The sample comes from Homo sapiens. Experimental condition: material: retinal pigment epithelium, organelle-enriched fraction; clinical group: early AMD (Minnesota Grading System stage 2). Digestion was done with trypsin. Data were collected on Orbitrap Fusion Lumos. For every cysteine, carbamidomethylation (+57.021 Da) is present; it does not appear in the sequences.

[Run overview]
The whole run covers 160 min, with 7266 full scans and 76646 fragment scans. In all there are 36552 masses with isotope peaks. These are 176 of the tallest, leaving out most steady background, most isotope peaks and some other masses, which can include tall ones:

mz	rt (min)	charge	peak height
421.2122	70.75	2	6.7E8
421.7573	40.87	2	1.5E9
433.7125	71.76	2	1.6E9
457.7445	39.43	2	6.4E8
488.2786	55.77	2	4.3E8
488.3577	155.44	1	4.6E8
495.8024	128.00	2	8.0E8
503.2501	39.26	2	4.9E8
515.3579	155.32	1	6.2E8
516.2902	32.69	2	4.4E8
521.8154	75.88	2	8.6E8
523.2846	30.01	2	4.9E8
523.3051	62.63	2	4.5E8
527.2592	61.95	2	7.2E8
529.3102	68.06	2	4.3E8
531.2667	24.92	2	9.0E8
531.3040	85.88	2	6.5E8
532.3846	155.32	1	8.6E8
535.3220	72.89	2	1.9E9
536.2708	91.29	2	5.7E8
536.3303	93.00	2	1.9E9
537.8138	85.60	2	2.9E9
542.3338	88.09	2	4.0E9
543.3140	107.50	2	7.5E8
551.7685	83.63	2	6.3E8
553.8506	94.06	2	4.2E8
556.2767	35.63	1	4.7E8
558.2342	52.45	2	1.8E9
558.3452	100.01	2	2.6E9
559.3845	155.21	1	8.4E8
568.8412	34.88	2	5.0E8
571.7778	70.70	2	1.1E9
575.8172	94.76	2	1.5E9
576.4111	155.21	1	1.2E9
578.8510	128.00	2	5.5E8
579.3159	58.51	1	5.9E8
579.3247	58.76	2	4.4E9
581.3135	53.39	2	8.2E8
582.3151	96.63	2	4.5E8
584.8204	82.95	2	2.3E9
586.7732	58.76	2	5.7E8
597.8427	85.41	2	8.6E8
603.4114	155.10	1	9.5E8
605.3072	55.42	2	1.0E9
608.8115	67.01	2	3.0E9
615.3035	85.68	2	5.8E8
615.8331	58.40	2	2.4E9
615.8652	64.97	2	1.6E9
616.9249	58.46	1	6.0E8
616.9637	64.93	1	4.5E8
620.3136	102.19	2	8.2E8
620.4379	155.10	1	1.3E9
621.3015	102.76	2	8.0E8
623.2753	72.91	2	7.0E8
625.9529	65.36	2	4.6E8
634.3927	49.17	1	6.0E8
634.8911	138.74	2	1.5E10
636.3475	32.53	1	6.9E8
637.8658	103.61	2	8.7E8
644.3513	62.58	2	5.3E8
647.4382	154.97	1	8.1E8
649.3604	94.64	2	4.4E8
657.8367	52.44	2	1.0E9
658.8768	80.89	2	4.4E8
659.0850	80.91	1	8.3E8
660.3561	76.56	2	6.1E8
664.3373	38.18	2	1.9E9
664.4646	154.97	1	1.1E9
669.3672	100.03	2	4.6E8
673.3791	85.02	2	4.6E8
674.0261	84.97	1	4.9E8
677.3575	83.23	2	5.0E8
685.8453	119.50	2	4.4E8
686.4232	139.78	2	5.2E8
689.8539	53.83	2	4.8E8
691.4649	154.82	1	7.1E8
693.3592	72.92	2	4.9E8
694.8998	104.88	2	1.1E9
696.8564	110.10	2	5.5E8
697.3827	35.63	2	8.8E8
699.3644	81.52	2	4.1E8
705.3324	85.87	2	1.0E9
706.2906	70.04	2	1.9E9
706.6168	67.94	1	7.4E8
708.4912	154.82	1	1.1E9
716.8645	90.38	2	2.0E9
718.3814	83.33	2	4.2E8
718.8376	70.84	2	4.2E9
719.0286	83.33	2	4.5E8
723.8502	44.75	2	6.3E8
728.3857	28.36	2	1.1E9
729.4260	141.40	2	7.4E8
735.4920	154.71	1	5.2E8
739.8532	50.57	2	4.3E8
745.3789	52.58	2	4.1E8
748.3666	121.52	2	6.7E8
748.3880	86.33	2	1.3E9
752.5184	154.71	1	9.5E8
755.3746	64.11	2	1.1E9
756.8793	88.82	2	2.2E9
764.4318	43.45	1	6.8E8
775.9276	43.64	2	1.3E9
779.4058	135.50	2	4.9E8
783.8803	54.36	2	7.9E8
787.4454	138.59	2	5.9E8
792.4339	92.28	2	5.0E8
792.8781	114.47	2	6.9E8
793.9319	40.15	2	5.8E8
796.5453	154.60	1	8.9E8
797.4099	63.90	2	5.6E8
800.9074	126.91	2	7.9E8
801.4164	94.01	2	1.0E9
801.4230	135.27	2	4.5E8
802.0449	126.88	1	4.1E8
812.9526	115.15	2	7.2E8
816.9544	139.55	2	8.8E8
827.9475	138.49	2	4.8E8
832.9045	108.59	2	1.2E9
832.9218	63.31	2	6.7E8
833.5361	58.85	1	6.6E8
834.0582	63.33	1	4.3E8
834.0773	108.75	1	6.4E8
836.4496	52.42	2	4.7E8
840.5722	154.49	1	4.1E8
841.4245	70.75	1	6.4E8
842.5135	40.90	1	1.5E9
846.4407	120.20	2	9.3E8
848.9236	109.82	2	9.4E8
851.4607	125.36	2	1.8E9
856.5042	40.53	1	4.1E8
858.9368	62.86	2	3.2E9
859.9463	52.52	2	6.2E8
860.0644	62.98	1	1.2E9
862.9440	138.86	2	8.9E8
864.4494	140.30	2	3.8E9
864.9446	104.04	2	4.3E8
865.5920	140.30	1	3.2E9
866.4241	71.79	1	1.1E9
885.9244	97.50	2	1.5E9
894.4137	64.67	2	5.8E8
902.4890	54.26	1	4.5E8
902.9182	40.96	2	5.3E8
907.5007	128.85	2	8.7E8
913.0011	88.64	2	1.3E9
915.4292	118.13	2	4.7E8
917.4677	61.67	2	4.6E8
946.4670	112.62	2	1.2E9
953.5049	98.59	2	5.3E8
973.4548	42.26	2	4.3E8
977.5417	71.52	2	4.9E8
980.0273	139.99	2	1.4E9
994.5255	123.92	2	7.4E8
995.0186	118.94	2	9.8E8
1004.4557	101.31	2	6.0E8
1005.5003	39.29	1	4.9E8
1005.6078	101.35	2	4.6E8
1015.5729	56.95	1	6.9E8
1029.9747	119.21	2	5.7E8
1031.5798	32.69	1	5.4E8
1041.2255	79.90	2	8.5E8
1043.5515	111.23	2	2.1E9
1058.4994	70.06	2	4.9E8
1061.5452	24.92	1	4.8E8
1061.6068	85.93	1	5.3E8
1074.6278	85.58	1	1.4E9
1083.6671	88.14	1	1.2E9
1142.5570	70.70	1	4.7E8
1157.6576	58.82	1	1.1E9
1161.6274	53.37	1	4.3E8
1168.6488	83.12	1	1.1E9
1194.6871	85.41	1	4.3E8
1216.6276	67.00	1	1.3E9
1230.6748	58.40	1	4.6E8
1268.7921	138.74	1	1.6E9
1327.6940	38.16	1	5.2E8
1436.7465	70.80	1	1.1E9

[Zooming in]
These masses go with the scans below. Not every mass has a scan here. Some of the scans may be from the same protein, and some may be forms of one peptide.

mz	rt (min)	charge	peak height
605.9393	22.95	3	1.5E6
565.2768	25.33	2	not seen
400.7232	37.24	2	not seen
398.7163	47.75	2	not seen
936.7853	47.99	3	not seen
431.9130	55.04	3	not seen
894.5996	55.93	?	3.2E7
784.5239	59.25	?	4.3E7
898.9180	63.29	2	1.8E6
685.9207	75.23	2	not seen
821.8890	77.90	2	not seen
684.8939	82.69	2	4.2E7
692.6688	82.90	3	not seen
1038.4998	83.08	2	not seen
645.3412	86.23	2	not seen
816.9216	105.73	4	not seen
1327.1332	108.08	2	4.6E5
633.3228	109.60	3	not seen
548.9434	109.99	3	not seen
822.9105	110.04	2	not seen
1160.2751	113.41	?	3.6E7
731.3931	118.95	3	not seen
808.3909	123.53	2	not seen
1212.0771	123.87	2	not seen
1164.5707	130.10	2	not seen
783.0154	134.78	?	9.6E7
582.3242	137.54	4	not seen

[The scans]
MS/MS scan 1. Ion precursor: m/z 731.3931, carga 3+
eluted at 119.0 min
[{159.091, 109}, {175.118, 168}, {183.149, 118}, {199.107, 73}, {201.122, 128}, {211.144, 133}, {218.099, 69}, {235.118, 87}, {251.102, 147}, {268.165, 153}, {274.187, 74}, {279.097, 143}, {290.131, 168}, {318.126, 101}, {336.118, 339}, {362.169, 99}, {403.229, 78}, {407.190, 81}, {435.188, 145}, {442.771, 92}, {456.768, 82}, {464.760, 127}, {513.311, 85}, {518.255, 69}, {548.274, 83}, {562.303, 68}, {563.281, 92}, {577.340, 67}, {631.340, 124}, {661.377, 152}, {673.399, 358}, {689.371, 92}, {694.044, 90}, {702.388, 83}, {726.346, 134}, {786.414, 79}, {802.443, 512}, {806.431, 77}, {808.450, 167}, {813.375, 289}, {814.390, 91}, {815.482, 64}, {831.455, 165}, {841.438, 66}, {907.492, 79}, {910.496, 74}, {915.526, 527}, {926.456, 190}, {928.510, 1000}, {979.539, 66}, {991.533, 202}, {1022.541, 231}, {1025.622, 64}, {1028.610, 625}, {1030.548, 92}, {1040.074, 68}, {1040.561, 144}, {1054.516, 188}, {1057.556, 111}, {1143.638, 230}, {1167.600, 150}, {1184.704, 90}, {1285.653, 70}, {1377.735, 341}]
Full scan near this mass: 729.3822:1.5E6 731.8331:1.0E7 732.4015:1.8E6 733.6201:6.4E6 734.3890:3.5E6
ID: HVPR[Deamidated]AVFVDLEPTVIDEVR 0.90
Source protein: Tubulin alpha-1A chain (TUBA1A, Q71U36) (or a close relative)
Peak identities: y1 = 175.118, y2 = 274.187, int. FVD = 362.169, y3 = 403.229, y8^2 = 464.760, y4 = 518.255, b5 = 562.303, y5 = 631.340, b6 = 661.377, b7 = 808.450, y7 = 831.455, y8-H2O = 910.496, y8 = 928.510, b9 = 1022.541, y9 = 1057.556, y11 = 1285.653

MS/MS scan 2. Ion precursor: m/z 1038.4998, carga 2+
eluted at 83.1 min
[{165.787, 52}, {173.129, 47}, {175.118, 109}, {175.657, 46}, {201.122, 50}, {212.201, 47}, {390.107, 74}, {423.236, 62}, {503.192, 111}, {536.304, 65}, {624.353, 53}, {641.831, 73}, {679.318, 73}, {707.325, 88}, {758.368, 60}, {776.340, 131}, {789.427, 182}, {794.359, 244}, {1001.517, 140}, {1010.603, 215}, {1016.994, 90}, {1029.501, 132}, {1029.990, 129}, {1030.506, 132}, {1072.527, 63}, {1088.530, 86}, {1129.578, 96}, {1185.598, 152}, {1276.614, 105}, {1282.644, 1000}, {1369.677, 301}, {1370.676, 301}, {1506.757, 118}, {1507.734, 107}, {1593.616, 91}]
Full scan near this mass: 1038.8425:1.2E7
ID: TPAGGWHSPPSPDMQELLR 0.90
Source protein: WD repeat-containing protein 81 (WDR81, Q562E7)
Peak identities: y1 = 175.118, y11^2 = 641.831, b7 = 707.325, b8-H2O = 776.340, y6 = 789.427, b8 = 794.359, y8 = 1001.517, p-H2O^2 = 1029.501, p-NH3^2 = 1029.990, y9 = 1088.530, y10 = 1185.598, y11 = 1282.644, y12 = 1369.677, y12 iso1 = 1370.676, y13 = 1506.757

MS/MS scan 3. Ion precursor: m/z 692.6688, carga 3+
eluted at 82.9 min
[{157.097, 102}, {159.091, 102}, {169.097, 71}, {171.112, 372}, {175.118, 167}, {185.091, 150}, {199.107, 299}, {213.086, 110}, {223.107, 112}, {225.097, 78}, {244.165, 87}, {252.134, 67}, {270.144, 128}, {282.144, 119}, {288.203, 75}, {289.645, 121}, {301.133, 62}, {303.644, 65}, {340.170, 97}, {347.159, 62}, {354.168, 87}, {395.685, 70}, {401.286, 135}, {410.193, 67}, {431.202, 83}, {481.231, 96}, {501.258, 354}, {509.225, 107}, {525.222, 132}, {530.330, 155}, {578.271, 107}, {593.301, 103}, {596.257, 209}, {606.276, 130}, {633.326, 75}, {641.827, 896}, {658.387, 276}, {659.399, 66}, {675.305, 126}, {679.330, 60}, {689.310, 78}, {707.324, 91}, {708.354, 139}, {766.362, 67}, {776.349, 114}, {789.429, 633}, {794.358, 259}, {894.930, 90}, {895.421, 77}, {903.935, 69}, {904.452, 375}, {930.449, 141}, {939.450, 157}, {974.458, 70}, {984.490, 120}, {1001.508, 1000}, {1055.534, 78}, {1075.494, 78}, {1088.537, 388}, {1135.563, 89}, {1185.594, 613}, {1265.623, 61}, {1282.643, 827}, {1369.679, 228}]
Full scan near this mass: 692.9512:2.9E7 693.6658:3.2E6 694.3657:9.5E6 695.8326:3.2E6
Same neutral mass as scan 2, at another charge and at about the same time. Shared peaks include scan 2's y1, y6, y8, y9, y10, y11, y11^2 and y12.
ID: TPAGGWHSPPSPDMQELLR 0.99
Source protein: WD repeat-containing protein 81 (WDR81, Q562E7)
Peak identities: int. SP-CO = 157.097, W immonium = 159.091, int. PA = 169.097, a2 = 171.112, y1 = 175.118, int. SP = 185.091, b2 = 199.107, int. PD = 213.086, int. HS = 225.097, b3-H2O = 252.134, b3 = 270.144, int. SPP = 282.144, y2 = 288.203, b7^2 = 354.168, y3 = 401.286, y8^2 = 501.258, y4 = 530.330, y10^2 = 593.301, int. PAGGWH = 606.276, y11^2 = 641.827, y5 = 658.387, a7 = 679.330, b7-H2O = 689.310, b7 = 707.324, a8 = 766.362, b8-H2O = 776.349, y6 = 789.429, b8 = 794.358, y16-H2O^2 = 894.930, y16-NH3^2 = 895.421, y16^2 = 903.935, y7 = 904.452, y17-H2O^2 = 930.449, y17^2 = 939.450, y8-NH3 = 984.490, y8 = 1001.508, b11 = 1075.494, y9 = 1088.537, y10 = 1185.594, y11-NH3 = 1265.623, y11 = 1282.643, y12 = 1369.679

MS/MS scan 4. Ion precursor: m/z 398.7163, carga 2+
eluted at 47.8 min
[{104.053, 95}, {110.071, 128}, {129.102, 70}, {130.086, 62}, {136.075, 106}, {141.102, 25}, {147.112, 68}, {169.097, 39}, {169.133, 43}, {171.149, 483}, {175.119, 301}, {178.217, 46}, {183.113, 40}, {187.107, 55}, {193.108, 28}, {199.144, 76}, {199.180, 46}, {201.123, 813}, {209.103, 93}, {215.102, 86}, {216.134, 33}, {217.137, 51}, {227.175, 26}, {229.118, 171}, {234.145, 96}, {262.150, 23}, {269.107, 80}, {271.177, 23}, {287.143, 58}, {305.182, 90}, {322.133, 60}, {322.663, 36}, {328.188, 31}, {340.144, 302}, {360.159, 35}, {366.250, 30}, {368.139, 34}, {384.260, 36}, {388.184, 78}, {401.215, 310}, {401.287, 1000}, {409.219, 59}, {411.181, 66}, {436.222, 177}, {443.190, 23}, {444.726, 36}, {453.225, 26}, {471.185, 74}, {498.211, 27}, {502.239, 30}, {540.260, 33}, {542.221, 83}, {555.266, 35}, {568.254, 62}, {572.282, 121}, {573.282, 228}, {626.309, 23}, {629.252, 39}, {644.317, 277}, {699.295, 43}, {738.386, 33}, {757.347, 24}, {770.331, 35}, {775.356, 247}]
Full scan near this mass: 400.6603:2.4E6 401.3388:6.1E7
ID: none found

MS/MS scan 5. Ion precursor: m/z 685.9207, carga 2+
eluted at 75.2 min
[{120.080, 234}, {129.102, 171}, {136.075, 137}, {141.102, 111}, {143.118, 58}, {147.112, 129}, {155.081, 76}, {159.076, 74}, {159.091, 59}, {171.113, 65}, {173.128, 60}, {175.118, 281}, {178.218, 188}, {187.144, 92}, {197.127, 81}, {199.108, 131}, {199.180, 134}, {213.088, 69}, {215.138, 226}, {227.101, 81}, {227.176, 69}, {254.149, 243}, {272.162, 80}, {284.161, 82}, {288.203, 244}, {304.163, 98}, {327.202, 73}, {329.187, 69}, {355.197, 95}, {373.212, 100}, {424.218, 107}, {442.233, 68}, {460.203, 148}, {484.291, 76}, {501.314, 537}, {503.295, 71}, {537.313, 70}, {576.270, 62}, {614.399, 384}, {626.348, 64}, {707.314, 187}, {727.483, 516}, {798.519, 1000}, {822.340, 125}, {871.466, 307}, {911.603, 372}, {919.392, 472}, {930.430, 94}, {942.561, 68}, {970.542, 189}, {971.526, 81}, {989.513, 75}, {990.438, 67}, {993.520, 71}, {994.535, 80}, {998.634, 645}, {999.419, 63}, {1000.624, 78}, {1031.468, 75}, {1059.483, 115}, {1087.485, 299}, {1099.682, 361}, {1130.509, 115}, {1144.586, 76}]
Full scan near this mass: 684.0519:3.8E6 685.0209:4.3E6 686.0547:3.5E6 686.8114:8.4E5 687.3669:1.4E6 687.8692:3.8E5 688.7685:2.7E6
ID: GTLTSLALLPTKR 0.99
Source protein: WD repeat-containing protein 81 (WDR81, Q562E7)
Peak identities: b2 = 159.076, int. PT-CO = 171.113, y1 = 175.118, int. TL-CO = 187.144, int. TL-H2O = 197.127, int. PT = 199.108, int. LL-CO = 199.180, int. TL = 215.138, int. LL = 227.176, b3-H2O = 254.149, b3 = 272.162, int. PTK = 327.202, b4-H2O = 355.197, b4 = 373.212, b5-H2O = 442.233, y4-NH3 = 484.291, y4 = 501.314, y5 = 614.399, b7-H2O = 626.348, y6 = 727.483, y7 = 798.519, y8 = 911.603, y9 = 998.634, y10 = 1099.682
Likely also present: KGFIGPGVDVPAPDMNTGER, charge 3, m/z 686.34; its peaks: y2 = 304.163, b5 = 503.295, y5 = 576.270, y6 = 707.314, y7 = 822.340, b9 = 871.466, y8 = 919.392, b10 = 970.542, y10 = 1087.485

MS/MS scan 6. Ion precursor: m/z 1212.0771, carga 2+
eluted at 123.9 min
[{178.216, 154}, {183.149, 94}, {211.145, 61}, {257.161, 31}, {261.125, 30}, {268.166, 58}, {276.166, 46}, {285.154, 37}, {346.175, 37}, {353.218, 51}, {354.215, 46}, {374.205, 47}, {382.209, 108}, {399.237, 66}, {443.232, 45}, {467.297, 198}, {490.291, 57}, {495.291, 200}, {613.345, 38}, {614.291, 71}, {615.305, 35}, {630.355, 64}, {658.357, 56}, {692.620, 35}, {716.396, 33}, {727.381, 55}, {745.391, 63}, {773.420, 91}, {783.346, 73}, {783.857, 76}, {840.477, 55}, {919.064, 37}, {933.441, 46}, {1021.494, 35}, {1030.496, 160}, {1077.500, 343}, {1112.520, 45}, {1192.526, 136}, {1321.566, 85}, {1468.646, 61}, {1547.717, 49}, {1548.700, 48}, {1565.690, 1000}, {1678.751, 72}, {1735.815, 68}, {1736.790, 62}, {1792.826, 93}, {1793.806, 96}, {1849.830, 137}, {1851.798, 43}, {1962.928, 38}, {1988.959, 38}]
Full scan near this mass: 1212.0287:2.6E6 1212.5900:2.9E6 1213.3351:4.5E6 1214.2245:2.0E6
ID: LSYPLGGGLPFEDGSCGPETLTR 0.99
Source protein: WD repeat-containing protein 81 (WDR81, Q562E7)
Peak identities: int. PL-CO = 183.149, int. PL = 211.145, int. YP = 261.125, int. PLG = 268.166, y2 = 276.166, int. LGGG = 285.154, b3-H2O = 346.175, int. YPL = 374.205, int. PLGGG = 382.209, b4-H2O = 443.232, y4 = 490.291, int. PLGGGL = 495.291, b6-H2O = 613.345, y6 = 716.396, b8-H2O = 727.381, b8 = 745.391, y7 = 773.420, y14^2 = 783.346, b9-H2O = 840.477, y8 = 933.441, y20-H2O^2 = 1021.494, y20^2 = 1030.496, y10 = 1077.500, y11 = 1192.526, y12 = 1321.566, y13 = 1468.646, y14 = 1565.690, y15 = 1678.751, y16 = 1735.815, y17 = 1792.826, y18 = 1849.830, y19 = 1962.928

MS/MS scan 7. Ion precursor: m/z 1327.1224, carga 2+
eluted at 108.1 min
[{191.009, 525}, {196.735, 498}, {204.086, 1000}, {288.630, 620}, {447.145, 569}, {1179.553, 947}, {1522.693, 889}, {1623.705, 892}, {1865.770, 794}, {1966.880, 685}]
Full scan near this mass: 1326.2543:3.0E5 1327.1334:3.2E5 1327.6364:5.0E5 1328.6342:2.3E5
ID: KQEDSVTELTVEDSGESLEDLMAK 0.60 or something unlisted 0.40
Source protein: Ubiquitin-like modifier-activating enzyme 5 (UBA5, Q9GZZ9), if the peptide is right
Peak identities: y11 = 1179.553, y14 = 1522.693, y18 = 1966.880

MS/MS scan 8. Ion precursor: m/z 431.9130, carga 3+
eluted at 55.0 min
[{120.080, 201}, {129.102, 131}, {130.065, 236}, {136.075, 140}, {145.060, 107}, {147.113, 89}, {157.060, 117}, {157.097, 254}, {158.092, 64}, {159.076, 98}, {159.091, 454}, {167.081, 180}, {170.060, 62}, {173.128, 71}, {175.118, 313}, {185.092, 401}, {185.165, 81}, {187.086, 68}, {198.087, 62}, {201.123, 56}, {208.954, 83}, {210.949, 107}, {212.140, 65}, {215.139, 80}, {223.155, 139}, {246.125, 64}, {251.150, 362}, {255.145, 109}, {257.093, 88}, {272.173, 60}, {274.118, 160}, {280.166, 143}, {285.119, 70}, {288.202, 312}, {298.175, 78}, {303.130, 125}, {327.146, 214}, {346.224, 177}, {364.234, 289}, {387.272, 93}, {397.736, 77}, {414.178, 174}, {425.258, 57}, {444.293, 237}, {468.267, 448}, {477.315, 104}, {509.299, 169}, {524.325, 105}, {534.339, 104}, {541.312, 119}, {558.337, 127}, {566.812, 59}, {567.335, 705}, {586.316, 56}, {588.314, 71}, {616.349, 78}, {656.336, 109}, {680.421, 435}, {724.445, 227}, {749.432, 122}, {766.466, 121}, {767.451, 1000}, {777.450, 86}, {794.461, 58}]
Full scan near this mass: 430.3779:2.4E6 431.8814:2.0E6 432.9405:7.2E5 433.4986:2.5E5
ID: HLLLGSDNGVIR 0.99
Source protein: WD repeat-containing protein 81 (WDR81, Q562E7)
Peak identities: y1-NH3 = 158.092, y1 = 175.118, a2 = 223.155, b2 = 251.150, y2 = 288.202, b3-H2O = 346.224, b3 = 364.234, y3 = 387.272, y4 = 444.293, b4 = 477.315, b5 = 534.339, y5-NH3 = 541.312, y5 = 558.337, y6-NH3 = 656.336

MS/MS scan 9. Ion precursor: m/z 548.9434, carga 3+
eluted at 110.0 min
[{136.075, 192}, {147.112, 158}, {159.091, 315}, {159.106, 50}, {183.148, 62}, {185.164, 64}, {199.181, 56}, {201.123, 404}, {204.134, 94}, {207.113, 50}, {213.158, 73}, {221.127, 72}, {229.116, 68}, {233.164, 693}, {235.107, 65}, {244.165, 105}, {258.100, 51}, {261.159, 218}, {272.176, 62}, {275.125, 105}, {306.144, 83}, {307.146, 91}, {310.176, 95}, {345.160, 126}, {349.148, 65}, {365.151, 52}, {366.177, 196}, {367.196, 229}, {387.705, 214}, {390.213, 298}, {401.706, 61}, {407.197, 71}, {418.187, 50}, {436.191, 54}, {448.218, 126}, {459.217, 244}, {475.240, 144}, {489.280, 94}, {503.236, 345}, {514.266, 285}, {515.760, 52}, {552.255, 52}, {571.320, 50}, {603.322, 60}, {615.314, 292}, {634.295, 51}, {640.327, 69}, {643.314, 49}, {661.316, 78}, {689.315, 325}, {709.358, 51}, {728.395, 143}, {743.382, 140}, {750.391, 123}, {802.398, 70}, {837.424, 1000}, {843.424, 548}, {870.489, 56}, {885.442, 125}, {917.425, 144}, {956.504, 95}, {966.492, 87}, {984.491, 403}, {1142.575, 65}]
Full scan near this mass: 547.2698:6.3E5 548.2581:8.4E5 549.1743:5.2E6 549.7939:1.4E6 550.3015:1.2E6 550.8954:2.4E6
ID: DLHHWIDLTFGYK 0.99
Source protein: WD repeat-containing protein 81 (WDR81, Q562E7)
Peak identities: Y immonium = 136.075, y1 = 147.112, W immonium = 159.091, a2 = 201.123, b2 = 229.116, int. HH = 275.125, int. TFG = 306.144, y2 = 310.176, b5^2 = 345.160, b3 = 366.177, y3 = 367.196, b6^2 = 401.706, b7^2 = 459.217, a4 = 475.240, b4 = 503.236, y4 = 514.266, b8^2 = 515.760, int. HWID = 552.255, y5 = 615.314, y10^2 = 640.327, a5 = 661.316, b5 = 689.315, y6 = 728.395, b6 = 802.398, y7 = 843.424, b7 = 917.425, y8 = 956.504, y9 = 1142.575
Likely also present: IFSFNVWGK, charge 2, m/z 549.29; its peaks: y2 = 204.134, b2 = 261.159, y3 = 390.213, y4 = 489.280, y5 = 603.322, y6 = 750.391, y7 = 837.424, y8 = 984.491

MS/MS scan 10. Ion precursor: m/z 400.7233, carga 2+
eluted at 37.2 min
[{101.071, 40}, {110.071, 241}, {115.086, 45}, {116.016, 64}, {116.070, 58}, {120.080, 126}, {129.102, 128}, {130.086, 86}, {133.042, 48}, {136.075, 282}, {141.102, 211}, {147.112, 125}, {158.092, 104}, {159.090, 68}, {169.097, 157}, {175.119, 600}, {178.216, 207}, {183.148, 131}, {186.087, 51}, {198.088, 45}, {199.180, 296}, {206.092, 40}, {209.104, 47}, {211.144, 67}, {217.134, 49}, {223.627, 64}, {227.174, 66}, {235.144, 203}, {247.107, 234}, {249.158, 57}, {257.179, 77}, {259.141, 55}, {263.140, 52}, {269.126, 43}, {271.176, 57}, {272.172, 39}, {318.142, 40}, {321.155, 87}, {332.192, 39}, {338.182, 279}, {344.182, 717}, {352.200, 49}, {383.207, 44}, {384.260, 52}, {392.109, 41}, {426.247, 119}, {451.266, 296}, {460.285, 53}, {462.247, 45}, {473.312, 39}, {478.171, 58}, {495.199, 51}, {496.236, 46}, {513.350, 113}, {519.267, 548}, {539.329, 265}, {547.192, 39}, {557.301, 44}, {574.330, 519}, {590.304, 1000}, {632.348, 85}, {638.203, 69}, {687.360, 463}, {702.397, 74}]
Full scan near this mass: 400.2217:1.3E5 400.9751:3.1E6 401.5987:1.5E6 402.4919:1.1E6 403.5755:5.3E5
ID: LPAGWTR 0.99
Source protein: WD repeat-containing protein 81 (WDR81, Q562E7)
Peak identities: y1-NH3 = 158.092, W immonium = 159.090, y1 = 175.119, a2 = 183.148, b2 = 211.144, y2-NH3 = 259.141, y6^2 = 344.182, y3 = 462.247, y4 = 519.267, y5 = 590.304, y6 = 687.360

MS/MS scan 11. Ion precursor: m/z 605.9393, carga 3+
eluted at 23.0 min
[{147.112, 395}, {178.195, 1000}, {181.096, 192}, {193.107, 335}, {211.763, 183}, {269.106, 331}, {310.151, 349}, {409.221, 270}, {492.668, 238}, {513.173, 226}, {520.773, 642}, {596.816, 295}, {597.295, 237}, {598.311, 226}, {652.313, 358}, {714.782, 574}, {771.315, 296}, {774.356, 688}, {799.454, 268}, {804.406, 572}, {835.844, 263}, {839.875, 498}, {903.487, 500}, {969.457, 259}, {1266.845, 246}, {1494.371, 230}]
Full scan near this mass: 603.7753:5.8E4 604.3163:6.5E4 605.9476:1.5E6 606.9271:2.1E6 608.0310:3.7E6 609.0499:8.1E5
ID: HMEDYHTDRQDIQK 0.90
Source protein: Rho guanine nucleotide exchange factor 7 (ARHGEF7, Q14155)
Peak identities: y1 = 147.112, b2 = 269.106, b4 = 513.173, b11^2 = 714.782, b12^2 = 771.315, y12^2 = 774.356, y13^2 = 839.875

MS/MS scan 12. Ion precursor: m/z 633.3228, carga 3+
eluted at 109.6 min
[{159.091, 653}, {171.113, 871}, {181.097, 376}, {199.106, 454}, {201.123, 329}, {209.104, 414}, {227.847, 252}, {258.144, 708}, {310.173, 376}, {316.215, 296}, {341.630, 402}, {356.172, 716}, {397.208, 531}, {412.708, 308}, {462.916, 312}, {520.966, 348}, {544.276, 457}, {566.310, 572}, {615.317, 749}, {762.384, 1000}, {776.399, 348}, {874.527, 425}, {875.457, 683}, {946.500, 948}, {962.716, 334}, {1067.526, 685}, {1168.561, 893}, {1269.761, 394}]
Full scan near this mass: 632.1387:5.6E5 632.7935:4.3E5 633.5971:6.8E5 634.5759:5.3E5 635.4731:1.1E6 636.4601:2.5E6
ID: HAFPLSNGQALFAFSYK 0.99
Source protein: Phosphatidylinositol-3-phosphate phosphatase MTMR1 (MTMR1, Q13613)
Peak identities: y3^2 = 199.106, int. LS = 201.123, b2 = 209.104, y2 = 310.173, b3 = 356.172, y3 = 397.208, b8^2 = 412.708, y4 = 544.276, b5 = 566.310, y5 = 615.317, y6 = 762.384, y7 = 875.457, y8 = 946.500

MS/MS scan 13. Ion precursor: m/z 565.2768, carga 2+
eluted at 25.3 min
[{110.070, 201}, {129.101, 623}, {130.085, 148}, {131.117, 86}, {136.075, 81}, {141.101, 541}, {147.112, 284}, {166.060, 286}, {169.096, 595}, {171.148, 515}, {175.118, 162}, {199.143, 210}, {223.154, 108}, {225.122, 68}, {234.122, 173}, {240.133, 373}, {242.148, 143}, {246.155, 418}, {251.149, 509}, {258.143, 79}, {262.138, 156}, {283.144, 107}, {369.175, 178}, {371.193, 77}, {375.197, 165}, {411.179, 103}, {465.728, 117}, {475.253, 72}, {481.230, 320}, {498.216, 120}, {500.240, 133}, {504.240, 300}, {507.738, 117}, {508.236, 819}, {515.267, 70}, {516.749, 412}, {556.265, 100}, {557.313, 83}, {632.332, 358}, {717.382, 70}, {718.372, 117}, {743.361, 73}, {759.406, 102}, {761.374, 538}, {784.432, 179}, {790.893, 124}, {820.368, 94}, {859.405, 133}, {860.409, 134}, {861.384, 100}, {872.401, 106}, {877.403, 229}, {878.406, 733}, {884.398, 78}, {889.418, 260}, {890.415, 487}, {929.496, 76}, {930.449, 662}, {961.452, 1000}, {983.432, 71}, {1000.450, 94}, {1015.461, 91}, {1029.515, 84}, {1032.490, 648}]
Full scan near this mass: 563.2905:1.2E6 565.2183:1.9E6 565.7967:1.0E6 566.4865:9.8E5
ID: PAAEEKEEAR 0.99
Source protein: Large neutral amino acids transporter small subunit 1 (SLC7A5, Q01650)
Peak identities: a2 = 141.101, b2 = 169.096, y1 = 175.118, b3 = 240.133, y2 = 246.155, int. EK = 258.143, b4 = 369.175, y3 = 375.197, y8^2 = 481.230, b5 = 498.216, y4 = 504.240, y9-H2O^2 = 507.738, y9-NH3^2 = 508.236, y9^2 = 516.749, p-H2O^2 = 556.265, y5 = 632.332, y6-H2O = 743.361, y6 = 761.374, y7-H2O = 872.401, b8 = 884.398, y7 = 890.415, y8 = 961.452, y9-NH3 = 1015.461, y9 = 1032.490

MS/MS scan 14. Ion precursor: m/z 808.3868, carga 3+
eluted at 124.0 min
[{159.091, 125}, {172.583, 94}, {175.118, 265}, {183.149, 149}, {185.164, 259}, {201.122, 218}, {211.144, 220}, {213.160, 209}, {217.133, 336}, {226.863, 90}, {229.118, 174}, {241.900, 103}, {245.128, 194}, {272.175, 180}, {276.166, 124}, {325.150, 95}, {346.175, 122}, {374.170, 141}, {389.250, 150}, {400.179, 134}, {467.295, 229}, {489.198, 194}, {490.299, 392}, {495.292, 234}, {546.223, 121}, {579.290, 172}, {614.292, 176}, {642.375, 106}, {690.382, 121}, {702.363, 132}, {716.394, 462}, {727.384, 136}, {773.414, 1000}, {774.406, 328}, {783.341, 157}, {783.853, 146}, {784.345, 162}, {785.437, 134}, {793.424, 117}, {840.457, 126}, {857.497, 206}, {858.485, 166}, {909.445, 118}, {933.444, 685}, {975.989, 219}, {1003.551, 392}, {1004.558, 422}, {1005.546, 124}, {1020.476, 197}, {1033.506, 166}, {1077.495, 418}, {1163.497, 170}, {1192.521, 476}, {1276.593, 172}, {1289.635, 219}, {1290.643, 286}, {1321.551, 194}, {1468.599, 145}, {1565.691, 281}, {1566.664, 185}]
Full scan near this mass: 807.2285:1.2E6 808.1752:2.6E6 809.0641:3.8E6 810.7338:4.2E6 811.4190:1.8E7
Same neutral mass as scan 6, at another charge and at about the same time. Recurring here: that scan's y6, y7, y8, y10, y11, y12, y14 and y14^2.
ID: LSYPLGGGLPFEDGSCGPETLTR 0.99
Source protein: WD repeat-containing protein 81 (WDR81, Q562E7)
Peak identities: y1 = 175.118, int. PL-CO = 183.149, b2 = 201.122, int. PL = 211.144, int. PF-CO = 217.133, int. PF = 245.128, y2 = 276.166, b3-H2O = 346.175, int. PFE = 374.170, y3 = 389.250, int. PFED = 489.198, y4 = 490.299, int. PLGGGL = 495.292, y6 = 716.394, b8-H2O = 727.384, y7 = 773.414, y14^2 = 783.341, b9-H2O = 840.457, y8 = 933.444, y9 = 1020.476, y10 = 1077.495, y11 = 1192.521, y12 = 1321.551, y14 = 1565.691

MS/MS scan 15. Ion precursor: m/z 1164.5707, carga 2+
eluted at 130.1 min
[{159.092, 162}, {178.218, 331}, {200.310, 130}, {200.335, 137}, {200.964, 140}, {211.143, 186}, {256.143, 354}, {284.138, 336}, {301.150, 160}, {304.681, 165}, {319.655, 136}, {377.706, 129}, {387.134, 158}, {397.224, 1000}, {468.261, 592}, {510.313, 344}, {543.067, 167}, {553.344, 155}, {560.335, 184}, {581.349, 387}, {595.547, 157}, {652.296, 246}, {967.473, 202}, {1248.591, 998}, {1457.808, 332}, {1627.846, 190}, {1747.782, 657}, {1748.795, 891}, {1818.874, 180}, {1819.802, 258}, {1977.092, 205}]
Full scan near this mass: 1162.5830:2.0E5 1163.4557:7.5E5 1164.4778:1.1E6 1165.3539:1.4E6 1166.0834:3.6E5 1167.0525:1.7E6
ID: IPWLAPECLPGGANSLSTAMDK 0.90
Source protein: Non-receptor tyrosine-protein kinase TYK2 (TYK2, P29597)
Peak identities: W immonium = 159.092, b2 = 211.143, int. PW-CO = 256.143, int. PW = 284.138, int. PEC = 387.134, b3 = 397.224, int. PWLA = 468.261, b4 = 510.313, b5 = 581.349, y6 = 652.296, b8 = 967.473, y13 = 1248.591, y17 = 1747.782, y17 iso1 = 1748.795

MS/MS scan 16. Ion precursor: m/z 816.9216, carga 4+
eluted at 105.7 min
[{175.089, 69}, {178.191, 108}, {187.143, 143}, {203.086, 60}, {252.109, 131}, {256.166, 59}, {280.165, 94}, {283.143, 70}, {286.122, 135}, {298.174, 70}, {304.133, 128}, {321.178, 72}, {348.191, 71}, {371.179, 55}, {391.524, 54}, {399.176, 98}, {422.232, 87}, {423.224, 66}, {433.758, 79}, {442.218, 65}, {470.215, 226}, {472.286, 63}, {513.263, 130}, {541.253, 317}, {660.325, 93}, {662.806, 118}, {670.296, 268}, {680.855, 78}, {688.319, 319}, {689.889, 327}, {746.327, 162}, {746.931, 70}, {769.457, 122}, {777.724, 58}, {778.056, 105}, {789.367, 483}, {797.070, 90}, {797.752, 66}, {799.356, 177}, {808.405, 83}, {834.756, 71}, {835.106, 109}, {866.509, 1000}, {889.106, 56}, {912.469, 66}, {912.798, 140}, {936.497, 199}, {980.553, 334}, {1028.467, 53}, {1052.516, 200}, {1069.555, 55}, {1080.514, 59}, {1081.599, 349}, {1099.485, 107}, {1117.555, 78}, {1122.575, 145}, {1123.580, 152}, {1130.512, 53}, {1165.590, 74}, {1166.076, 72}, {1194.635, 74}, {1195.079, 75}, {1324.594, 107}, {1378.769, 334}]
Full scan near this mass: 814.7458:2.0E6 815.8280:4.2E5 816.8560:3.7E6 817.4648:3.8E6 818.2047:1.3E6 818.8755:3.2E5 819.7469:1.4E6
ID: MATLLAYLGPPEHKPVADTHWSSLNLTSSK 0.90
Source protein: Neurofibromin (NF1, P21359)
Peak identities: a2 = 175.089, b2 = 203.086, b3-H2O = 286.122, b3 = 304.133, y3 = 321.178, y4 = 422.232, y12^2 = 680.855, y21^3 = 777.724, y21^3 iso1 = 778.056, y25^3 = 912.469, y25^3 iso1 = 912.798, y9 = 936.497, y20^2 = 1117.555, y10 = 1122.575, y10 iso1 = 1123.580, y21^2 = 1166.076
Likely also present: AALPSLTNPPSLSPIR, charge 2, m/z 817.47; its peaks: b3 = 256.166, y4 = 472.286, y7 = 769.457, y8 = 866.509, y9 = 980.553, y10 = 1081.599, y13 = 1378.769

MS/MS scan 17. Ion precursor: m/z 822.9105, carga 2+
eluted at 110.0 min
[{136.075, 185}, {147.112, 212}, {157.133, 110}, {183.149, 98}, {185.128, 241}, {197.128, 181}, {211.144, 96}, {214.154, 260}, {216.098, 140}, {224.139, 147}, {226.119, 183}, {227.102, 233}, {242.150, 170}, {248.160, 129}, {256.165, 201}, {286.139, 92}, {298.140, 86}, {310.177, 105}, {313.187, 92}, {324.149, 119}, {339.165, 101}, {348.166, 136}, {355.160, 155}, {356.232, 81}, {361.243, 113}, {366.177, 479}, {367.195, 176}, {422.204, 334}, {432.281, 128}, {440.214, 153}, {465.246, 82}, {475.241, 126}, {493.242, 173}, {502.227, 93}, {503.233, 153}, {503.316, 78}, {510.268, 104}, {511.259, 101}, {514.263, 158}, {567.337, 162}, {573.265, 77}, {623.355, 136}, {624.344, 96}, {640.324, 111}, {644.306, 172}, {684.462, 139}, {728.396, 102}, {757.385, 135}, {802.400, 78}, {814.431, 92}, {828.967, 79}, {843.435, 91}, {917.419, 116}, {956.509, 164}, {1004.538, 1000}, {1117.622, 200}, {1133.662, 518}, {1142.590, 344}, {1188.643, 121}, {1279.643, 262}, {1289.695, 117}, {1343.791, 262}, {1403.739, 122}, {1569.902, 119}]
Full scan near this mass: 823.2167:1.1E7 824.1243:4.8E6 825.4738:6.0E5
Same neutral mass as scan 9, in a different charge state and at about the same time. Shared peaks include scan 9's y2, y3, y4, y6, y7, y8, y9 and y10^2.
ID: DLHHWIDLTFGYK 0.99
Source protein: WD repeat-containing protein 81 (WDR81, Q562E7)
Peak identities: Y immonium = 136.075, y1 = 147.112, y2 = 310.177, b3-H2O = 348.166, b3 = 366.177, y3 = 367.195, a4 = 475.241, b4 = 503.233, y4 = 514.263, y10^2 = 640.324, y6 = 728.396, b6 = 802.400, y7 = 843.435, b7 = 917.419, y8 = 956.509, y9 = 1142.590, y10 = 1279.643
Likely also present: IAAAGLDVTSPEPLPTNHPLLTLK, charge 3, m/z 823.46; its peaks: b2 = 185.128, b3 = 256.165, y3 = 361.243, y6 = 684.462, y10 = 1133.662, y14 = 1569.902

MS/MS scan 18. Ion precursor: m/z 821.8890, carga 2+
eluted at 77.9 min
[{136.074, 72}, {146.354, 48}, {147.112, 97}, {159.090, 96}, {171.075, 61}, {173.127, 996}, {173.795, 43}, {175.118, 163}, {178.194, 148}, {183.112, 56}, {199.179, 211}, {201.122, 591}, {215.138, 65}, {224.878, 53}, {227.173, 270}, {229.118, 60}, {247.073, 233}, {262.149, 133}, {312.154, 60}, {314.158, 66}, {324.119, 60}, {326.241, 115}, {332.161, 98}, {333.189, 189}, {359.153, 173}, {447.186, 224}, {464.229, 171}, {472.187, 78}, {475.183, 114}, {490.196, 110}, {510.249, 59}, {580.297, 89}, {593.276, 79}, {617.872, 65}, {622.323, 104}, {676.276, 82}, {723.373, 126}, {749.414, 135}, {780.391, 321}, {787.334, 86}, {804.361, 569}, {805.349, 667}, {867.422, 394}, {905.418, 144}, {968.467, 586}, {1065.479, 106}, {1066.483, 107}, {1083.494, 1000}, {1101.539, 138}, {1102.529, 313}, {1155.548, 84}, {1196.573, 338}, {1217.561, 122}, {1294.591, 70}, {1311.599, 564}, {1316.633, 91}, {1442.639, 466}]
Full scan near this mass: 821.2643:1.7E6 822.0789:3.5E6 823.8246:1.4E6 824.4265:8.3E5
ID: TVMDIDTSGTFNVSR 0.99
Source protein: Peroxisomal 2,4-dienoyl-CoA reductase [(3E)-enoyl-CoA-producing] (DECR2, Q9NUI1)
Peak identities: a2 = 173.127, y1 = 175.118, b2-H2O = 183.112, b2 = 201.122, int. DI = 229.118, int. MD = 247.073, y2 = 262.149, b3 = 332.161, b4 = 447.186, int. MDID = 475.183, y5 = 622.323, y6 = 723.373, y7 = 780.391, y8 = 867.422, y9 = 968.467, y10-H2O = 1065.479, y10-H2O iso1 = 1066.483, y10 = 1083.494, y11 = 1196.573, y12-NH3 = 1294.591, y12 = 1311.599, y13 = 1442.639

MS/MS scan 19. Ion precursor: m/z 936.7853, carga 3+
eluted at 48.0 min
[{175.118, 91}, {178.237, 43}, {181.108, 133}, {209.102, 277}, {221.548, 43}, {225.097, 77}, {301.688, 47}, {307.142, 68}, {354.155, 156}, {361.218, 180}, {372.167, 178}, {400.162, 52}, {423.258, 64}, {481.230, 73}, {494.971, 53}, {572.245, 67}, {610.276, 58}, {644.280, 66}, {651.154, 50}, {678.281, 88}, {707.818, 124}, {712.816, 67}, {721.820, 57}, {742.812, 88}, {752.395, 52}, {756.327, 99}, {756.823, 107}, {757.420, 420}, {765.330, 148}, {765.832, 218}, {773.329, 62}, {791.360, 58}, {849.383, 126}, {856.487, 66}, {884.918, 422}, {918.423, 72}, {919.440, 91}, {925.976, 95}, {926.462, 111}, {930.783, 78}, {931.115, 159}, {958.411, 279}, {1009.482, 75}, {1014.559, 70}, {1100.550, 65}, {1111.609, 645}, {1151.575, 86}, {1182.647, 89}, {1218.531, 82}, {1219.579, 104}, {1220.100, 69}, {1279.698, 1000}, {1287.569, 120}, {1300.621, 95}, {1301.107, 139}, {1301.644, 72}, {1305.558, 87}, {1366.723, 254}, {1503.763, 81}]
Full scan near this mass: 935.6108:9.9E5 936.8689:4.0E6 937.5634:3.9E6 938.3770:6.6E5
ID: HAYHTYGQPYSHSPAPSAVPALDSVR 0.99
Source protein: WD repeat-containing protein 81 (WDR81, Q562E7)
Peak identities: y1 = 175.118, a2 = 181.108, b2 = 209.102, int. SH = 225.097, b3-H2O = 354.155, y3 = 361.218, b3 = 372.167, int. PYSHS = 572.245, b5 = 610.276, b11-H2O^2 = 644.280, b12-H2O^2 = 712.816, b12^2 = 721.820, y15^2 = 752.395, b13-H2O^2 = 756.327, b13-NH3^2 = 756.823, y7 = 757.420, b13^2 = 765.330, b13^2 iso1 = 765.832, b6 = 773.329, b15^2 = 849.383, y8 = 856.487, y18^2 = 925.976, p-H2O^3 = 930.783, p-NH3^3 = 931.115, b8 = 958.411, y10 = 1014.559, y11 = 1111.609, y12 = 1182.647, b10 = 1218.531, y13 = 1279.698, b11-H2O = 1287.569, y24^2 = 1300.621, b11 = 1305.558, y14 = 1366.723, y15 = 1503.763

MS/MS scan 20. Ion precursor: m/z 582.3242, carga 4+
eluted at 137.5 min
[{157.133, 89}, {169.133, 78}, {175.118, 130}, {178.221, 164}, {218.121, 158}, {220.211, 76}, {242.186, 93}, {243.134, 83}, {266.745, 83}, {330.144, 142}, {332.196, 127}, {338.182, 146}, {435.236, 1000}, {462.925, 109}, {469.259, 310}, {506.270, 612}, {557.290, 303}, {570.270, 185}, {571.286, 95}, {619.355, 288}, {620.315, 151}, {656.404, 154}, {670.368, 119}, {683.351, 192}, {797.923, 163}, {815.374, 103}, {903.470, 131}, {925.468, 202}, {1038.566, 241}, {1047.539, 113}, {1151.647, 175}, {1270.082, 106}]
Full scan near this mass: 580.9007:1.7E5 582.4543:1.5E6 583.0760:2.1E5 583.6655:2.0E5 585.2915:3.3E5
ID: TTHMVLLEIIKEEGLLAPYR 0.99
Source protein: Peroxisomal membrane protein PMP34 (SLC25A17, O43808)
Peak identities: y1 = 175.118, y3^2 = 218.121, int. IK = 242.186, int. LE = 243.134, y2 = 338.182, y3 = 435.236, y4 = 506.270, b5 = 570.270, y5 = 619.355, b6 = 683.351, b14^2 = 797.923, b8 = 925.468, b9 = 1038.566, y9 = 1047.539, b10 = 1151.647

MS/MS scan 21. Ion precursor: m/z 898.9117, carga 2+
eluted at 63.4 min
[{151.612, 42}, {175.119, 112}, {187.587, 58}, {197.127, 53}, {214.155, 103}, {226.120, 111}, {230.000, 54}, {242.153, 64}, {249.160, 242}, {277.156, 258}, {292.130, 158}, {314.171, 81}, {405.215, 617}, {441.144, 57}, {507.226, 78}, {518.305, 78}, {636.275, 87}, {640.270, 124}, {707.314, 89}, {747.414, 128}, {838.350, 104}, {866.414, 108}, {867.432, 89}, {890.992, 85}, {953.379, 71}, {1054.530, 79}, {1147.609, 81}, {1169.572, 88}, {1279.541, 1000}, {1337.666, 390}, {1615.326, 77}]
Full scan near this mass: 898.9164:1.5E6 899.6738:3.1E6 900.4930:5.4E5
ID: LYQIPQTDMAECAEK 0.99
Source protein: Neurofibromin (NF1, P21359)
Peak identities: int. QI-CO = 214.155, int. PQ = 226.120, int. QI = 242.153, a2 = 249.160, b2 = 277.156, int. YQ = 292.130, b3 = 405.215, y4 = 507.226, b4 = 518.305, y5 = 636.275, y11^2 = 640.270, y6 = 707.314, y7 = 838.350, y8 = 953.379, y11 = 1279.541

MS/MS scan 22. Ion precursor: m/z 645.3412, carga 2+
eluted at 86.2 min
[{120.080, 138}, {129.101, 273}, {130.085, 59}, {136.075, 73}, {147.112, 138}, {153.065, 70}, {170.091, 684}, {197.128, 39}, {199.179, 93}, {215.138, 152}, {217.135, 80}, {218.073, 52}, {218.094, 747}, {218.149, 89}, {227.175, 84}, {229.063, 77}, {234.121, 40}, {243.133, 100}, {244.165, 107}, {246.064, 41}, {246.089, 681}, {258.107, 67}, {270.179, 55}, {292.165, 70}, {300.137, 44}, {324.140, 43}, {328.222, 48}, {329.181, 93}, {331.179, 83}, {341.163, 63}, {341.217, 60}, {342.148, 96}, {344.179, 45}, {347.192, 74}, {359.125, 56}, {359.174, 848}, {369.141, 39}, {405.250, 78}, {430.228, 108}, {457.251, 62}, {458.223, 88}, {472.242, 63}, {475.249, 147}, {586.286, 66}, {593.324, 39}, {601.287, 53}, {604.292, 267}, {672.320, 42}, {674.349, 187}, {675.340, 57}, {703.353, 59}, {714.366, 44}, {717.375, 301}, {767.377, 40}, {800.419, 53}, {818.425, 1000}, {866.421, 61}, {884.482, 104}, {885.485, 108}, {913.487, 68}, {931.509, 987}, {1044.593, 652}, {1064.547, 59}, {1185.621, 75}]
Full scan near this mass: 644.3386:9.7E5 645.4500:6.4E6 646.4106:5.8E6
ID: NMLLTLEQEAK 0.99
Source protein: Large ribosomal subunit protein uL29m (MRPL47, Q9HD33)
Peak identities: y1-H2O = 129.101, y1-NH3 = 130.085, y1 = 147.112, int. LT-H2O = 197.128, int. LL-CO = 199.179, int. LT = 215.138, a2 = 218.094, y2 = 218.149, int. LL = 227.175, b2-NH3 = 229.063, int. LE = 243.133, b2 = 246.089, int. EQ = 258.107, int. LLT = 328.222, y3-H2O = 329.181, a3 = 331.179, b3-H2O = 341.163, b3-NH3 = 342.148, int. TLE = 344.179, y3 = 347.192, b3 = 359.174, y8-H2O^2 = 457.251, y4-NH3 = 458.223, int. TLEQ = 472.242, y4 = 475.249, y5-H2O = 586.286, y5 = 604.292, y6 = 717.375, y7-H2O = 800.419, y7 = 818.425, y8-H2O = 913.487, y8 = 931.509, y9 = 1044.593

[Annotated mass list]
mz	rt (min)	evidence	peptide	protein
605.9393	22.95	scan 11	HMEDYHTDRQDIQK	ARHGEF7
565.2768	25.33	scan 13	PAAEEKEEAR	SLC7A5
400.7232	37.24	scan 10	LPAGWTR	WDR81
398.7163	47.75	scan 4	unassigned	-
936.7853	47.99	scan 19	HAYHTYGQPYSHSPAPSAVPALDSVR	WDR81
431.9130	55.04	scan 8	HLLLGSDNGVIR	WDR81
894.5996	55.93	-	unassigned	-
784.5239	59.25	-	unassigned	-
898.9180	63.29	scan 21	LYQIPQTDMAECAEK	NF1
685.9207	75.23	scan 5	GTLTSLALLPTKR	WDR81
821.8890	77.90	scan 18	TVMDIDTSGTFNVSR	DECR2
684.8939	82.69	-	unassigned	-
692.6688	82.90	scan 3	TPAGGWHSPPSPDMQELLR	WDR81
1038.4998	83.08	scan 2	TPAGGWHSPPSPDMQELLR	WDR81
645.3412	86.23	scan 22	NMLLTLEQEAK	MRPL47
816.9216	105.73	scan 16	MATLLAYLGPPEHKPVADTHWSSLNLTSSK	NF1
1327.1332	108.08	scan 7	KQEDSVTELTVEDSGESLEDLMAK (uncertain)	UBA5, if the peptide is right
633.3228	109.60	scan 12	HAFPLSNGQALFAFSYK	MTMR1
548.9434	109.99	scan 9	DLHHWIDLTFGYK	WDR81
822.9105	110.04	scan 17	DLHHWIDLTFGYK	WDR81
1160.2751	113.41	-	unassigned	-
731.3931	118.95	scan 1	HVPR[Deamidated]AVFVDLEPTVIDEVR	TUBA1A (or a close relative)
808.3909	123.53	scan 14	LSYPLGGGLPFEDGSCGPETLTR	WDR81
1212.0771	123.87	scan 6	LSYPLGGGLPFEDGSCGPETLTR	WDR81
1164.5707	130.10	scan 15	IPWLAPECLPGGANSLSTAMDK	TYK2
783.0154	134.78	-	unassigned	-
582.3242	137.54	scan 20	TTHMVLLEIIKEEGLLAPYR	SLC25A17

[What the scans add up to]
- Scans 2, 3, 5, 6, 8, 9, 10, 14, 17 and 19: 7 peptides of WD repeat-containing protein 81 (WDR81, Q562E7). These scans cover residues 14-32, 98-104, 115-137, 153-178, 540-552 and 1914-1938 of its 1941 residues.
- Scans 16 and 21: 2 peptides of Neurofibromin (NF1, P21359). These scans cover residues 234-248 and 1539-1568 of its 2839 residues.